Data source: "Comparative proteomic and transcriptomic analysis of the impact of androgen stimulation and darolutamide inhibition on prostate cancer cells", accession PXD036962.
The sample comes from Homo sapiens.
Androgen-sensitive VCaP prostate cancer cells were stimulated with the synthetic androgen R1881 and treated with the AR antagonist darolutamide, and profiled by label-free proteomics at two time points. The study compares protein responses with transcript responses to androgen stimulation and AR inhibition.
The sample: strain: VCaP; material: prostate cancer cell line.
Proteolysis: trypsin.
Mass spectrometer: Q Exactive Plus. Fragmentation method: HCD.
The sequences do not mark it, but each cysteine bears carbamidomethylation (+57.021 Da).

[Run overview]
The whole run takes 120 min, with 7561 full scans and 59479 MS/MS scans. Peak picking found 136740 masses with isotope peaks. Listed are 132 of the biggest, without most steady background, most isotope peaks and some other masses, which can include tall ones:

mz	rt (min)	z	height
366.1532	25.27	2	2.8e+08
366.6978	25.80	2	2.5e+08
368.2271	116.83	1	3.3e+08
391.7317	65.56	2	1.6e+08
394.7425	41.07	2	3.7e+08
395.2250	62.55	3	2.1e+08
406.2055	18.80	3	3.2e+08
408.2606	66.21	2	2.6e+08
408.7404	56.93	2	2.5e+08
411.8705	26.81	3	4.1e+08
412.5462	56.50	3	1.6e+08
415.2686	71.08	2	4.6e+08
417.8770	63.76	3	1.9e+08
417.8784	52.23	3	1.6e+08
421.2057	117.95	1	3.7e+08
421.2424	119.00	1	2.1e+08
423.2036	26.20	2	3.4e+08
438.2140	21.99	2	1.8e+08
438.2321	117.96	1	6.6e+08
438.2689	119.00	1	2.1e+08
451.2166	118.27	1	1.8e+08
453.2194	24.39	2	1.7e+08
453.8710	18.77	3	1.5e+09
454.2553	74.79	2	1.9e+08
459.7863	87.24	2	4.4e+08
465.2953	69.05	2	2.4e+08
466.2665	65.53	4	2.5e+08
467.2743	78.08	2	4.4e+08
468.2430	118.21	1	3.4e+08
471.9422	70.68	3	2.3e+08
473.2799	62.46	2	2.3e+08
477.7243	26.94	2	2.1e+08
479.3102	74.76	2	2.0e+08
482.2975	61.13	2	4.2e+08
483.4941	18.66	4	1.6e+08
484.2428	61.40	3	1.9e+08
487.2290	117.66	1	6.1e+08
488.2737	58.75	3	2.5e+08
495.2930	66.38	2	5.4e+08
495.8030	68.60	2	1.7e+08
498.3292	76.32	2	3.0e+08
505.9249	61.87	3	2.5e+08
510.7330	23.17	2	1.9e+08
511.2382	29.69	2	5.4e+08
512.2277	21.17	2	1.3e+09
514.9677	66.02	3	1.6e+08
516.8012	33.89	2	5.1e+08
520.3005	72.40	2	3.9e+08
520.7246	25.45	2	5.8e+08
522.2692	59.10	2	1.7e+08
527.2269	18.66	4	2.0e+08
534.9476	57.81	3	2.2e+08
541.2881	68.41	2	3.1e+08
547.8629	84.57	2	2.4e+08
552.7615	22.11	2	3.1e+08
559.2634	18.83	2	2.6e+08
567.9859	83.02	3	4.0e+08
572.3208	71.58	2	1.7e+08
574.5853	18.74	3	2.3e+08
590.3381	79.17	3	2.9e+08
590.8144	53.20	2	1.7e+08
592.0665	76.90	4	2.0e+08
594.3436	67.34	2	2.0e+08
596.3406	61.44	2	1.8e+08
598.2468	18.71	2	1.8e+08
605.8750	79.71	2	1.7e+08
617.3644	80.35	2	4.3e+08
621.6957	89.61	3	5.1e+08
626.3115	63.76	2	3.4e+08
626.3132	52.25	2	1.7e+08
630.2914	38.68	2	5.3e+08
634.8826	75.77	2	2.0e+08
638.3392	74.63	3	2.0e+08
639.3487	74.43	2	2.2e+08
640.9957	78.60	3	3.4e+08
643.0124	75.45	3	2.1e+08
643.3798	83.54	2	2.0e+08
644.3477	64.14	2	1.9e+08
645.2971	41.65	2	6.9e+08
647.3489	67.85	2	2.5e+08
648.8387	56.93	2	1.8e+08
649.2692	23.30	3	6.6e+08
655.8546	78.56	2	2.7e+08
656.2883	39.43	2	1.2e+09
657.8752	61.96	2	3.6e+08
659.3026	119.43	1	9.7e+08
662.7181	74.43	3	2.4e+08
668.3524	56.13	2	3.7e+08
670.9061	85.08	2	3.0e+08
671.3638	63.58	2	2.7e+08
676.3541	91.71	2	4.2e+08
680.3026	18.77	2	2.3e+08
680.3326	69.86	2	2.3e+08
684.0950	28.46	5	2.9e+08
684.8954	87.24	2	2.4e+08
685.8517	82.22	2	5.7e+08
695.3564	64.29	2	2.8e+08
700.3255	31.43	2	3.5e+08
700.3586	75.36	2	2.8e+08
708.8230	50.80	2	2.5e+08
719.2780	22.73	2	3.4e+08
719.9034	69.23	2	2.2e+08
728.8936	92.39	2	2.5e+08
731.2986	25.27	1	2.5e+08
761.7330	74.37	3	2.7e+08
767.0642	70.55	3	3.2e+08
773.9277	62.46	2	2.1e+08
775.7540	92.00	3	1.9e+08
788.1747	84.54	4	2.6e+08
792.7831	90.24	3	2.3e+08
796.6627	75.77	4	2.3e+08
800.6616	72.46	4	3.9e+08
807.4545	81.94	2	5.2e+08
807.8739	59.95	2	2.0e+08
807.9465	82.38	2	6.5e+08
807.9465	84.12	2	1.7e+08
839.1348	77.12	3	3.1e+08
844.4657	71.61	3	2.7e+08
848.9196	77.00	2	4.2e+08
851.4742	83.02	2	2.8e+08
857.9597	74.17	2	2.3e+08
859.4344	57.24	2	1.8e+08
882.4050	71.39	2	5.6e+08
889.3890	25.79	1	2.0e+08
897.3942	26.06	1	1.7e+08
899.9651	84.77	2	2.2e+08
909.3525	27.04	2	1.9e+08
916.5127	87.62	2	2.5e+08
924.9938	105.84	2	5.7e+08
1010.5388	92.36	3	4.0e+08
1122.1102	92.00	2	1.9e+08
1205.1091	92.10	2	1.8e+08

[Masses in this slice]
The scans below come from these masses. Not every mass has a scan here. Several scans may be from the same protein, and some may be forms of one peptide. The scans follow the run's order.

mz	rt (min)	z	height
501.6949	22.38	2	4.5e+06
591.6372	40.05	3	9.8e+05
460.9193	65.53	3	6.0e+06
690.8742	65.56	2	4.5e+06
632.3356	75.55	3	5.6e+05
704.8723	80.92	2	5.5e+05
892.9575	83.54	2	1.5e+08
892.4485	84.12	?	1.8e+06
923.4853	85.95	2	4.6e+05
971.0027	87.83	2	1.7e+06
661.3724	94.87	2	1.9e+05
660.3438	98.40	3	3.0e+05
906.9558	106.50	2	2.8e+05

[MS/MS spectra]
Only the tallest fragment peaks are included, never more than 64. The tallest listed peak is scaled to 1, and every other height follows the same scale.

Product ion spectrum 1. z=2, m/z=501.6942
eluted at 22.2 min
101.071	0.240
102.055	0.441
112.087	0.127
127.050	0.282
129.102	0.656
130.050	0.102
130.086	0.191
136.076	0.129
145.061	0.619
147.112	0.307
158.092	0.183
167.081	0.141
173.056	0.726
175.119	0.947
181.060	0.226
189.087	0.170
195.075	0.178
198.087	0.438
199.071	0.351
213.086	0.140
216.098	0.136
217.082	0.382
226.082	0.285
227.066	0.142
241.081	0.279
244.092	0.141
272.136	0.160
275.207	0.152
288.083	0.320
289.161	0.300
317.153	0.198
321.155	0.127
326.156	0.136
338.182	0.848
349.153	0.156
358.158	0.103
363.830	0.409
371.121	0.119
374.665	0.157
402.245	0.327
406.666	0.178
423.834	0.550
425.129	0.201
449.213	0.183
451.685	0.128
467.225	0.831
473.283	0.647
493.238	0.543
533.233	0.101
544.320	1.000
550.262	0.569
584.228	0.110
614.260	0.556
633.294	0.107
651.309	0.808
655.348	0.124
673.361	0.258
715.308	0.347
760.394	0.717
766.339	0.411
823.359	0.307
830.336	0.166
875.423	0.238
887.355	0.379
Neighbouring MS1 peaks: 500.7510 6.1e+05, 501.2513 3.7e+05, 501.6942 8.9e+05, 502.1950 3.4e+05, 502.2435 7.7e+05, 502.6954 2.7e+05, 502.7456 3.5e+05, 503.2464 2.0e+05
Fragment assignments:
m/z 175.119: y1+ +R
m/z 338.182: y2+ +Y
m/z 467.225: y3+ +E
m/z 614.260: y4+ +M(ox)
m/z 715.308: y5+ +T
m/z 358.158: y5++
m/z 830.336: y6+ +D
m/z 887.355: y7+ +G
m/z 173.056: b2+ +N(deam)G
m/z 288.083: b3+ +D
m/z 158.092: y1-NH3+
m/z 321.155: y2-NH3+
m/z 449.213: y3-H2O+
m/z 550.262: y4-CH4SO+
m/z 651.309: y5-CH4SO+
m/z 326.156: y5-CH4SO++
m/z 349.153: y5-H2O++
m/z 766.339: y6-CH4SO+
m/z 406.666: y6-H2O++
m/z 823.359: y7-CH4SO+
m/z 371.121: b4-H2O+
m/z 145.061: a2+
m/z 102.055: imm E
m/z 112.087: imm R-NH3
m/z 136.076: imm Y
Putative IDs:
#1 N(deam)GDTM(ox)EYR (prob. 0.99)

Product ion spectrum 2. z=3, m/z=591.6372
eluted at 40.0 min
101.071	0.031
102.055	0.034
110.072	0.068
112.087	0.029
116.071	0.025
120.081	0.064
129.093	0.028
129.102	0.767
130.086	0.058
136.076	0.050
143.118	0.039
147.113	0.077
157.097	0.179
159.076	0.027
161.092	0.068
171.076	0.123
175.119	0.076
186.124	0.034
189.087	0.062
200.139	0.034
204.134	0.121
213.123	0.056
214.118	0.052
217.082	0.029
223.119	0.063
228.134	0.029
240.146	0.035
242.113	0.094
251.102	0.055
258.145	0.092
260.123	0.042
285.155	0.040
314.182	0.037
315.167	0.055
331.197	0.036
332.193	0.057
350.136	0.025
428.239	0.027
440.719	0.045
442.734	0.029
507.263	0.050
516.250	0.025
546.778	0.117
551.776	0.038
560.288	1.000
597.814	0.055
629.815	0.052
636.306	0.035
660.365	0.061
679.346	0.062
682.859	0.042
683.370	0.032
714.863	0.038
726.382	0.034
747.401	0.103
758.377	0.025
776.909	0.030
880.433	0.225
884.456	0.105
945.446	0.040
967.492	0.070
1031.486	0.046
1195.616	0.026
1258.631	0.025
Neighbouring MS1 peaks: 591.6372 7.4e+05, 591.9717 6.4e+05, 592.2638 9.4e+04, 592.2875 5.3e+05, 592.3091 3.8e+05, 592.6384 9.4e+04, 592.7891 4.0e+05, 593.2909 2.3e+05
Fragment assignments:
m/z 147.113: y1+ +K
m/z 204.134: y2+ +G
m/z 332.193: y3+ +Q
m/z 660.365: y6+ +SLQ
m/z 747.401: y7+ +S
m/z 884.456: y8+ +H
m/z 442.734: y8++
m/z 1031.486: y9+ +M(ox)
m/z 516.250: y9++
m/z 1258.631: y11+ +NI
m/z 629.815: y11++
m/z 679.346: y12++ +V
m/z 714.863: y13++ +A
m/z 758.377: y14++ +S
m/z 157.097: b2+ +GV
m/z 258.145: b3+ +T
m/z 130.086: y1-NH3+
m/z 186.124: y2-H2O+
m/z 314.182: y3-H2O+
m/z 315.167: y3-NH3+
m/z 967.492: y9-CH4SO+
m/z 597.814: y11-CH4SO++
m/z 726.382: y14-CH4SO++
m/z 129.102: a2+
m/z 242.113: TSA-H2O internal
m/z 260.123: TSA internal
m/z 285.155: AVN internal
m/z 101.071: imm Q
m/z 110.072: imm H
Putative IDs:
#1 GVTSAVNIM(ox)HSSLQQGK (prob. 0.99)

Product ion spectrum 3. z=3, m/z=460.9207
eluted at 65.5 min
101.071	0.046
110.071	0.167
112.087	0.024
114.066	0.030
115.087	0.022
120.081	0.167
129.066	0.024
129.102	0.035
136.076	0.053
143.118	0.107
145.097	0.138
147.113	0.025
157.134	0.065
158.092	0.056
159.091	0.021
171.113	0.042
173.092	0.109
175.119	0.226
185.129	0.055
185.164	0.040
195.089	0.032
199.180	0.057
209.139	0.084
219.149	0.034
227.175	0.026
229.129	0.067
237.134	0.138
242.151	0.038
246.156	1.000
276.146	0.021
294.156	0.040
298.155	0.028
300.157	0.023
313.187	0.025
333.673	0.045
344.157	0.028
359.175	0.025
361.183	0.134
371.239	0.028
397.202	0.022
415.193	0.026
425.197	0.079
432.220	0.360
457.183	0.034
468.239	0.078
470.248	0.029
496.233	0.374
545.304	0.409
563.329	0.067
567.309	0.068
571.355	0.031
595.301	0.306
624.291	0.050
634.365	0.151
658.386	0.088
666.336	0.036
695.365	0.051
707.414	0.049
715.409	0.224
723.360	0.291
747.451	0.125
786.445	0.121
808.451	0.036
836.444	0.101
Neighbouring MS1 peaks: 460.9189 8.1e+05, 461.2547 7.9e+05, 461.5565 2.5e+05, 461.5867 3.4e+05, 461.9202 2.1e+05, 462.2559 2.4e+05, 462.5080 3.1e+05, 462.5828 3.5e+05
Fragment assignments:
m/z 175.119: y1+ +R
m/z 246.156: y2+ +A
m/z 361.183: y3+ +D
m/z 432.220: y4+ +A
m/z 545.304: y5+ +L
m/z 658.386: y6+ +L
m/z 715.409: y7+ +G
m/z 786.445: y8+ +A
m/z 237.134: b2+ +HV
m/z 294.156: b3+ +G
m/z 425.197: b4+ +M
m/z 496.233: b5+ +A
m/z 595.301: b6+ +V
m/z 298.155: b6++
m/z 666.336: b7+ +A
m/z 333.673: b7++
m/z 723.360: b8+ +G
m/z 836.444: b9+ +L
m/z 158.092: y1-NH3+
m/z 229.129: y2-NH3+
m/z 344.157: y3-NH3+
m/z 415.193: y4-NH3+
m/z 276.146: b3-H2O+
m/z 209.139: a2+
m/z 397.202: a4+
m/z 468.239: a5+
m/z 567.309: a6+
m/z 695.365: a8+
m/z 808.451: a9+
m/z 101.071: AG-CO internal
m/z 129.066: AG internal
m/z 143.118: AV-CO internal
m/z 157.134: LA-CO internal
m/z 171.113: AV internal
m/z 185.129: LA internal
m/z 199.180: LL-CO internal
m/z 227.175: LL internal
m/z 242.151: AVA internal
m/z 300.157: LAD internal
m/z 359.175: VGMA internal
m/z 110.071: imm H
m/z 112.087: imm R-NH3
Putative IDs:
#1 HVGMAVAGLLADAR (prob. 0.99)

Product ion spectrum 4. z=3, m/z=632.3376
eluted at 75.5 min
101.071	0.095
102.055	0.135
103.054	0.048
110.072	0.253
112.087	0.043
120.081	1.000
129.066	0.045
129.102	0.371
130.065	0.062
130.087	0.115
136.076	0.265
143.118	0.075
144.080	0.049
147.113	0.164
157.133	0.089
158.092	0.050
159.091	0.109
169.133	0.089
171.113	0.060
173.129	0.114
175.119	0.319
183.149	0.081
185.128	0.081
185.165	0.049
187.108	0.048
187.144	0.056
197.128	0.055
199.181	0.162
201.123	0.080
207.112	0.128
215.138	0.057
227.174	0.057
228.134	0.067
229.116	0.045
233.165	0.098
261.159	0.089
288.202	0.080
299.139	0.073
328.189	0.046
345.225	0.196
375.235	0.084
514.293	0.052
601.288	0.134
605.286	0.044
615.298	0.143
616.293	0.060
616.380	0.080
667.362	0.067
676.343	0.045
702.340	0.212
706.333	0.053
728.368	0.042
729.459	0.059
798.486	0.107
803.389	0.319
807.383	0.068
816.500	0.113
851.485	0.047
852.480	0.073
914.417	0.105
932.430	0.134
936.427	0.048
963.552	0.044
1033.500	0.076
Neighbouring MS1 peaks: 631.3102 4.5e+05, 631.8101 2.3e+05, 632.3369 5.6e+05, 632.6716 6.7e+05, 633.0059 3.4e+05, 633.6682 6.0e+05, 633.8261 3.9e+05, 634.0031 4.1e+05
Fragment assignments:
m/z 175.119: y1+ +R
m/z 288.202: y2+ +L
m/z 375.235: y3+ +S
m/z 601.288: y5+ +D(-h2o)E
m/z 702.340: y6+ +T
m/z 803.389: y7+ +T
m/z 932.430: y8+ +E
m/z 616.380: b6+
m/z 729.459: b7+ +L
m/z 816.500: b8+ +S
m/z 963.552: b9+ +F
m/z 158.092: y1-NH3+
m/z 914.417: y8-H2O+
m/z 798.486: b8-H2O+
m/z 228.134: IGG internal
m/z 102.055: imm E
m/z 112.087: imm R-NH3
m/z 120.081: imm F
Putative IDs:
#1 KLFIGGLSFETTD(-h2o)ESLR (prob. 0.70)
#2 KLFIGGLSFETTDE(-h2o)SLR (prob. 0.15)
Positional isomers that this scan does not fully resolve.

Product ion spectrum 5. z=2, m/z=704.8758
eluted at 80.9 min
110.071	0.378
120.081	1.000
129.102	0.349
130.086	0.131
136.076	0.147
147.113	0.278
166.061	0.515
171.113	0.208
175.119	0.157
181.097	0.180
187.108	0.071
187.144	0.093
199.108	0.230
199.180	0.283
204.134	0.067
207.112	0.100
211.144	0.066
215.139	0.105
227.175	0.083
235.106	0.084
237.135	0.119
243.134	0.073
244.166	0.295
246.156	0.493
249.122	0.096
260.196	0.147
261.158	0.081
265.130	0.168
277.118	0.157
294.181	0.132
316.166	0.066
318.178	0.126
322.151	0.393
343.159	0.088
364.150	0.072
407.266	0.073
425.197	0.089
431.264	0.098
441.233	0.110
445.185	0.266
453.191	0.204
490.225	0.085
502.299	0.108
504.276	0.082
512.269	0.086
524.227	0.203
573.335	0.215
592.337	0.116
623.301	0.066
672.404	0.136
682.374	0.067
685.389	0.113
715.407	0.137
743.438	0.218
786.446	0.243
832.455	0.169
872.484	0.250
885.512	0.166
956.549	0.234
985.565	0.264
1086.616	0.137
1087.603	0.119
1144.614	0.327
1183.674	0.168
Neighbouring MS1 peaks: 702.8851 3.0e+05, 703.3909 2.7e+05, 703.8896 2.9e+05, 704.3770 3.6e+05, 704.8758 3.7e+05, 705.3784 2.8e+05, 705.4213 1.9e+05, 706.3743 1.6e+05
Compared with scan 3, the neutral mass is about 28.00 Da heavier. Recurring here: scan 3's y1+, y2+, y7+ and y8+. Shifted by that mass: that scan's b2+ to 265.130, b3+ to 322.151, b4+ to 453.191, b5+ to 524.227, b6+ to 623.301.
Fragment assignments:
m/z 175.119: y1+ +R
m/z 246.156: y2+ +A
m/z 715.407: y7+
m/z 786.446: y8+ +A
m/z 885.512: y9+ +V
m/z 956.549: y10+ +A
m/z 1144.614: y12+ +GM
m/z 166.061: b1+ +(fo)-H
m/z 265.130: b2+ +V
m/z 322.151: b3+ +G
m/z 453.191: b4+ +M
m/z 524.227: b5+ +A
m/z 623.301: b6+ +V
m/z 237.135: a2+
m/z 425.197: a4+
m/z 110.071: imm H
Putative IDs:
#1 (fo)-HVGMAVAGLLADAR (prob. 0.90)

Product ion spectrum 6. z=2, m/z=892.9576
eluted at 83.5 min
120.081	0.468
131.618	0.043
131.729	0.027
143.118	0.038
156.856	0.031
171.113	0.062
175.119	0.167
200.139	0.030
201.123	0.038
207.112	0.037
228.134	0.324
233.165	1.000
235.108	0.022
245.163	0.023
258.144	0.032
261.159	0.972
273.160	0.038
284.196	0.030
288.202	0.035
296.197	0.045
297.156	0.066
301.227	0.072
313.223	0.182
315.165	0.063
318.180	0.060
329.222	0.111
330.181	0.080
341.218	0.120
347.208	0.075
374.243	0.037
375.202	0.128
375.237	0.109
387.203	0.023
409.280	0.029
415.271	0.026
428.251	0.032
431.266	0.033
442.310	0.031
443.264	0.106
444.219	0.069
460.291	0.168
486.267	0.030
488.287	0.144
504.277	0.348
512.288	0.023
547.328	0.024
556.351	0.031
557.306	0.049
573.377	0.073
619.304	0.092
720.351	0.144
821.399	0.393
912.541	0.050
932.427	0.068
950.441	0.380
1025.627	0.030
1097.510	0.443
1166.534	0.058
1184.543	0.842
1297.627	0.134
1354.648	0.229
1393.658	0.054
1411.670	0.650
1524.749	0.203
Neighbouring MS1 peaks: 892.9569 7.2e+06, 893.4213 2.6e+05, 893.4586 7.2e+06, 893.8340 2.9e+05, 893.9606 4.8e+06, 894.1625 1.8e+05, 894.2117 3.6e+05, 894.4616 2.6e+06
Fragment assignments:
m/z 175.119: y1+ +R
m/z 288.202: y2+ +L
m/z 375.237: y3+ +S
m/z 504.277: y4+ +E
m/z 619.304: y5+ +D
m/z 720.351: y6+ +T
m/z 821.399: y7+ +T
m/z 950.441: y8+ +E
m/z 1097.510: y9+ +F
m/z 1184.543: y10+ +S
m/z 1297.627: y11+ +L
m/z 1354.648: y12+ +G
m/z 1411.670: y13+ +G
m/z 1524.749: y14+ +I
m/z 261.159: b2+ +LF
m/z 374.243: b3+ +I
m/z 431.266: b4+ +G
m/z 488.287: b5+ +G
m/z 486.267: y4-H2O+
m/z 932.427: y8-H2O+
m/z 1166.534: y10-H2O+
m/z 1393.658: y13-H2O+
m/z 233.165: a2+
m/z 460.291: a5+
m/z 143.118: IG-CO internal
m/z 171.113: IG internal
m/z 201.123: LS internal
m/z 207.112: SF-CO internal
m/z 228.134: IGG internal
m/z 235.108: SF internal
m/z 258.144: GLS internal
m/z 315.165: GGLS internal
m/z 318.180: FIG internal
m/z 341.218: IGGL internal
m/z 375.202: FIGG internal
m/z 120.081: imm F
Putative IDs:
#1 LFIGGLSFETTDESLR (prob. 0.99)

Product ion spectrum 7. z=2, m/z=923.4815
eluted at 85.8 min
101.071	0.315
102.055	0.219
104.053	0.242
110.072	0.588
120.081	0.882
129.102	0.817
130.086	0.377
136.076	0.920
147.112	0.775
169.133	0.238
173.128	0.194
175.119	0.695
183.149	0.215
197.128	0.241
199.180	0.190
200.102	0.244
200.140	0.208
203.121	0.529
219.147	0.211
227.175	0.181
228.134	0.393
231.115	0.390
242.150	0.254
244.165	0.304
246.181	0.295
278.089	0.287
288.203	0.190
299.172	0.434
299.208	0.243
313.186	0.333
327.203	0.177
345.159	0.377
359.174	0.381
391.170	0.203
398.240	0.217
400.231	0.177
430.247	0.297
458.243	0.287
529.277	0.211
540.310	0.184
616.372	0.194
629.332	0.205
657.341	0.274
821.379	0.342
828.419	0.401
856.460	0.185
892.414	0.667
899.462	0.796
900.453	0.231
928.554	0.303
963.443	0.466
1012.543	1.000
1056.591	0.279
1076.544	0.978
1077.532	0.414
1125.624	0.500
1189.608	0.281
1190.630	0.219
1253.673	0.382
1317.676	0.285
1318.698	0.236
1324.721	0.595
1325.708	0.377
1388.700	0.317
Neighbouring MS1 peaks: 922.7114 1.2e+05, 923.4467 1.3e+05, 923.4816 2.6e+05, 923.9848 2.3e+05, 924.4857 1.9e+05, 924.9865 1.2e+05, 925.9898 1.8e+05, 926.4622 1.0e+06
Fragment assignments:
m/z 175.119: y1+ +R
m/z 288.203: y2+ +L
m/z 821.379: y6+
m/z 892.414: y7+ +A
m/z 963.443: y8+ +A
m/z 1076.544: y9+ +I
m/z 1189.608: y10+ +I
m/z 1317.676: y11+ +Q
m/z 1388.700: y12+ +A
m/z 231.115: b2+ +MV
m/z 345.159: b4+ +GG
m/z 458.243: b5+ +I
m/z 529.277: b6+ +A
m/z 657.341: b7+ +Q
m/z 828.419: y7-CH4SO+
m/z 1012.543: y9-CH4SO+
m/z 1125.624: y10-CH4SO+
m/z 1253.673: y11-CH4SO+
m/z 1324.721: y12-CH4SO+
m/z 203.121: a2+
m/z 430.247: a5+
m/z 228.134: GGI internal
m/z 242.150: GIA internal
m/z 299.172: GGIA internal
m/z 313.186: IAQ internal
m/z 327.203: VGGI internal
m/z 101.071: imm Q
m/z 102.055: imm E
m/z 104.053: imm M
Putative IDs:
#1 MVGGIAQIIAAQEEM(ox)LR (prob. 0.99)

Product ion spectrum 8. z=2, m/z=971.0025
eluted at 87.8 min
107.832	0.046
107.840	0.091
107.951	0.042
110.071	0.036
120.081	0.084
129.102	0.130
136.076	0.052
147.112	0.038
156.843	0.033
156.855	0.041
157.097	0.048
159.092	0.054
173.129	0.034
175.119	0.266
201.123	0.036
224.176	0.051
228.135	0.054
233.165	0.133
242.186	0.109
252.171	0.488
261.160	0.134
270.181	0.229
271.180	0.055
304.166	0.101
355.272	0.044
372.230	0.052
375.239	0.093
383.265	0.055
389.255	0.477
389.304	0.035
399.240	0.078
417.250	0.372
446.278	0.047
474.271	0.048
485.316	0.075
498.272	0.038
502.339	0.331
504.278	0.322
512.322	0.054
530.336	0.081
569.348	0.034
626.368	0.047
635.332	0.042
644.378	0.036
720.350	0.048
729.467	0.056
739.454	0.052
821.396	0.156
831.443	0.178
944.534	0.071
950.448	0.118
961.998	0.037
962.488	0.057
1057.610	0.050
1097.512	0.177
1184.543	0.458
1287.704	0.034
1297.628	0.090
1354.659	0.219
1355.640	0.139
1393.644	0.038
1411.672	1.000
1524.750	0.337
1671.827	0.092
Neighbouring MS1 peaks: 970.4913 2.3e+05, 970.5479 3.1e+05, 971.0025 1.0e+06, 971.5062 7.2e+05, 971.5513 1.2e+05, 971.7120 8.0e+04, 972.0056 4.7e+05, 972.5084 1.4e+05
Against scan 6, the neutral mass is about 156.09 Da heavier. The peaks in common include that scan's y7+, y8+, y9+, y10+, y11+, y12+, y13+ and y14+. Shifted by that mass: that scan's b2+ to 417.250 (b3+ here), b3+ to 530.336 (b4+ here), b5+ to 644.378 (b6+ here).
Fragment assignments:
m/z 175.119: y1+ +R
m/z 375.239: y3+ +SL
m/z 504.278: y4+ +E
m/z 720.350: y6+ +TD
m/z 821.396: y7+ +T
m/z 950.448: y8+ +E
m/z 1097.512: y9+ +F
m/z 1184.543: y10+ +S
m/z 1297.628: y11+ +L
m/z 1354.659: y12+ +G
m/z 1411.672: y13+ +G
m/z 1524.750: y14+ +I
m/z 1671.827: y15+ +F
m/z 157.097: b1+ +(fo)-K
m/z 270.181: b2+ +L
m/z 417.250: b3+ +F
m/z 530.336: b4+ +I
m/z 644.378: b6+ +GG
m/z 271.180: y2-NH3+
m/z 1393.644: y13-H2O+
m/z 252.171: b2-H2O+
m/z 399.240: b3-H2O+
m/z 512.322: b4-H2O+
m/z 569.348: b5-H2O+
m/z 626.368: b6-H2O+
m/z 739.454: b7-H2O+
m/z 129.102: a1+
m/z 242.186: a2+
m/z 389.255: a3+
m/z 502.339: a4+
m/z 961.998: prec-H2O++
m/z 962.488: prec-NH3++
m/z 173.129: LS-CO internal
m/z 201.123: LS internal
m/z 228.135: IGG internal
m/z 233.165: LF-CO internal
m/z 261.160: LF internal
m/z 120.081: imm F
Putative IDs:
#1 (fo)-KLFIGGLSFETTDESLR (prob. 0.80)
#2 K(fo)LFIGGLSFETTDESLR (prob. 0.10)
Positional isomers that this scan does not fully resolve.

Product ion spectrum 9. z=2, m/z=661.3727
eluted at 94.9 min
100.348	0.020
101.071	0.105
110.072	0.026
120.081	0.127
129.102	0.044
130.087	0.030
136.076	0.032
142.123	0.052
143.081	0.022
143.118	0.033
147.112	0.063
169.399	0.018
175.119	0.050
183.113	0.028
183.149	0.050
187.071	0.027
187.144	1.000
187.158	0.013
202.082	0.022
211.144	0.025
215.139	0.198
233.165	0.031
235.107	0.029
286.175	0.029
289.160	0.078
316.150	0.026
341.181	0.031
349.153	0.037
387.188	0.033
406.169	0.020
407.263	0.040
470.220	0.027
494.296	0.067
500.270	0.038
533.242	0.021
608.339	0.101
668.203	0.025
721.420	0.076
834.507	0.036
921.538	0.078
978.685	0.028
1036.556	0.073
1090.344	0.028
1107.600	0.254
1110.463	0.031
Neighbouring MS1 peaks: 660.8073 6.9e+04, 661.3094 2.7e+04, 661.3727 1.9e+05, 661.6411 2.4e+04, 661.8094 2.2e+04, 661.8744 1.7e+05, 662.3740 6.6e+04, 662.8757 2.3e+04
Fragment assignments:
m/z 147.112: y1+ +K
m/z 407.263: y3+ +FL
m/z 494.296: y4+ +S
m/z 608.339: y5+ +N
m/z 721.420: y6+ +I
m/z 834.507: y7+ +L
m/z 921.538: y8+ +S
m/z 1036.556: y9+ +D
m/z 1107.600: y10+ +A
m/z 215.139: b2+ +TI
m/z 286.175: b3+ +A
m/z 129.102: y1-H2O+
m/z 130.087: y1-NH3+
m/z 470.220: b5-H2O+
m/z 187.144: a2+
m/z 187.071: AD internal
m/z 202.082: NS internal
m/z 235.107: SF internal
m/z 316.150: DSL internal
m/z 349.153: NSF internal
m/z 387.188: IADS internal
m/z 120.081: imm F
Putative IDs:
#1 TIADSLINSFLK (prob. 0.99)

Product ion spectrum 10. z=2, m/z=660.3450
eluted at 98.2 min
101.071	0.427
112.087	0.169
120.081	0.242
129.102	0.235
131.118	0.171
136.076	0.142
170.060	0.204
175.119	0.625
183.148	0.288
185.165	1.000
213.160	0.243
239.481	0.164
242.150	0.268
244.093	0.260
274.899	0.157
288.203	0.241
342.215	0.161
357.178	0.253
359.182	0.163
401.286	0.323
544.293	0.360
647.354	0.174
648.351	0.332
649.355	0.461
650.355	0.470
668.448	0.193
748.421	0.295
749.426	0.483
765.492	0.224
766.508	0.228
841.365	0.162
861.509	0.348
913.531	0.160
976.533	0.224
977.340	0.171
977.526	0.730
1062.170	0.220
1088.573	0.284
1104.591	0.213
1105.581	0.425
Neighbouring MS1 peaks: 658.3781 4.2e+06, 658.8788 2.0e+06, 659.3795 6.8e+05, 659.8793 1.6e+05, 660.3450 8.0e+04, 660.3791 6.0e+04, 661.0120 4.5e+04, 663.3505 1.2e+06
Fragment assignments:
m/z 175.119: y1+ +R
m/z 288.203: y2+ +I
m/z 401.286: y3+ +L
m/z 861.509: y7+
m/z 976.533: y8+ +D
m/z 1105.581: y9+ +E
m/z 544.293: y9-H2O++
m/z 112.087: imm R-NH3
Putative IDs:
#1 VNEDM(ox)NAKLIR picked at isotope +1 (prob. 0.99)

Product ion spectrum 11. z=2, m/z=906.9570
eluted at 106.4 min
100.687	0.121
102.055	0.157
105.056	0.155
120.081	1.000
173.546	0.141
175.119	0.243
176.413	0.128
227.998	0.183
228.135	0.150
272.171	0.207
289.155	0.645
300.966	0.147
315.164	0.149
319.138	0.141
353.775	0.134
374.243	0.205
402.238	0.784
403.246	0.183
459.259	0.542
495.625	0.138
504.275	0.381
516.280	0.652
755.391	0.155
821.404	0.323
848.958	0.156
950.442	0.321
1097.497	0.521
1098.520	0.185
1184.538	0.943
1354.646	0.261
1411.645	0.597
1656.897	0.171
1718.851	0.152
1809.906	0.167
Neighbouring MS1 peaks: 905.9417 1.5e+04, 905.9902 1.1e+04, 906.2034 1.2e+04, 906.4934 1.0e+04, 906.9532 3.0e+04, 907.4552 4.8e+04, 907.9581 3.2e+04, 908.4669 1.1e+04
Relative to scan 6, this peptide measures about 28.00 Da heavier. Shared peaks include that scan's y1+, y4+, y7+, y8+, y9+, y10+ and y12+. Moved by the same mass: scan 6's b2+ to 289.155, b3+ to 402.238, b4+ to 459.259, b5+ to 516.280.
Fragment assignments:
m/z 175.119: y1+ +R
m/z 504.275: y4+ +ESL
m/z 821.404: y7+ +TTD
m/z 950.442: y8+ +E
m/z 1097.497: y9+ +F
m/z 1184.538: y10+ +S
m/z 1354.646: y12+ +GL
m/z 289.155: b2+ +(fo)-LF
m/z 402.238: b3+ +I
m/z 459.259: b4+ +G
m/z 516.280: b5+ +G
m/z 374.243: a3+
m/z 228.135: IGG internal
m/z 315.164: GGLS internal
m/z 102.055: imm E
m/z 120.081: imm F
Putative IDs:
#1 (fo)-LFIGGLSFETTDESLR (prob. 0.90)

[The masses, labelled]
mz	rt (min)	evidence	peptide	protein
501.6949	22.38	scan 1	N(deam)GDTM(ox)EYR	TLN1
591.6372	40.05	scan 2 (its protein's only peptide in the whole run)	GVTSAVNIM(ox)HSSLQQGK	COG4 (rests on one peptide)
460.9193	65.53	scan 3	HVGMAVAGLLADAR	PSMA3
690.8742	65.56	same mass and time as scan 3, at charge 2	HVGMAVAGLLADAR	PSMA3
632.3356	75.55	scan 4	KLFIGGLSFETTD(-h2o)ESLR (site uncertain)	HNRNPA1 (or a close relative)
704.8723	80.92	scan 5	(fo)-HVGMAVAGLLADAR	PSMA3
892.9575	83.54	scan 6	LFIGGLSFETTDESLR	HNRNPA1 (or a close relative)
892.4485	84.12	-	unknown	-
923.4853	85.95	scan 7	MVGGIAQIIAAQEEM(ox)LR	TLN1
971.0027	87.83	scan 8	(fo)-KLFIGGLSFETTDESLR (site uncertain)	HNRNPA1 (or a close relative)
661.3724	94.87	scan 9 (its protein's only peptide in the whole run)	TIADSLINSFLK	KIF14 (rests on one peptide)
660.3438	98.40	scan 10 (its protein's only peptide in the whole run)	VNEDM(ox)NAKLIR picked at isotope +1	KIF14 (rests on one peptide)
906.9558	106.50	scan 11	(fo)-LFIGGLSFETTDESLR	HNRNPA1 (or a close relative)

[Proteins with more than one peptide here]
- Scans 1 and 7: 2 peptides of Talin-1 (TLN1, Q9Y490). These scans cover residues 75-82 and 2494-2510 of its 2541 residues.
- Scans 4, 6, 8 and 11: 2 peptides of Heterogeneous nuclear ribonucleoprotein A1 (HNRNPA1, P09651). These scans cover residues 15-31 of its 372 residues. Each could also come from a close relative.
- Scans 9 and 10: 2 peptides of Kinesin-like protein KIF14 (KIF14, Q15058). These scans cover residues 707-717 and 1262-1273 of its 1648 residues.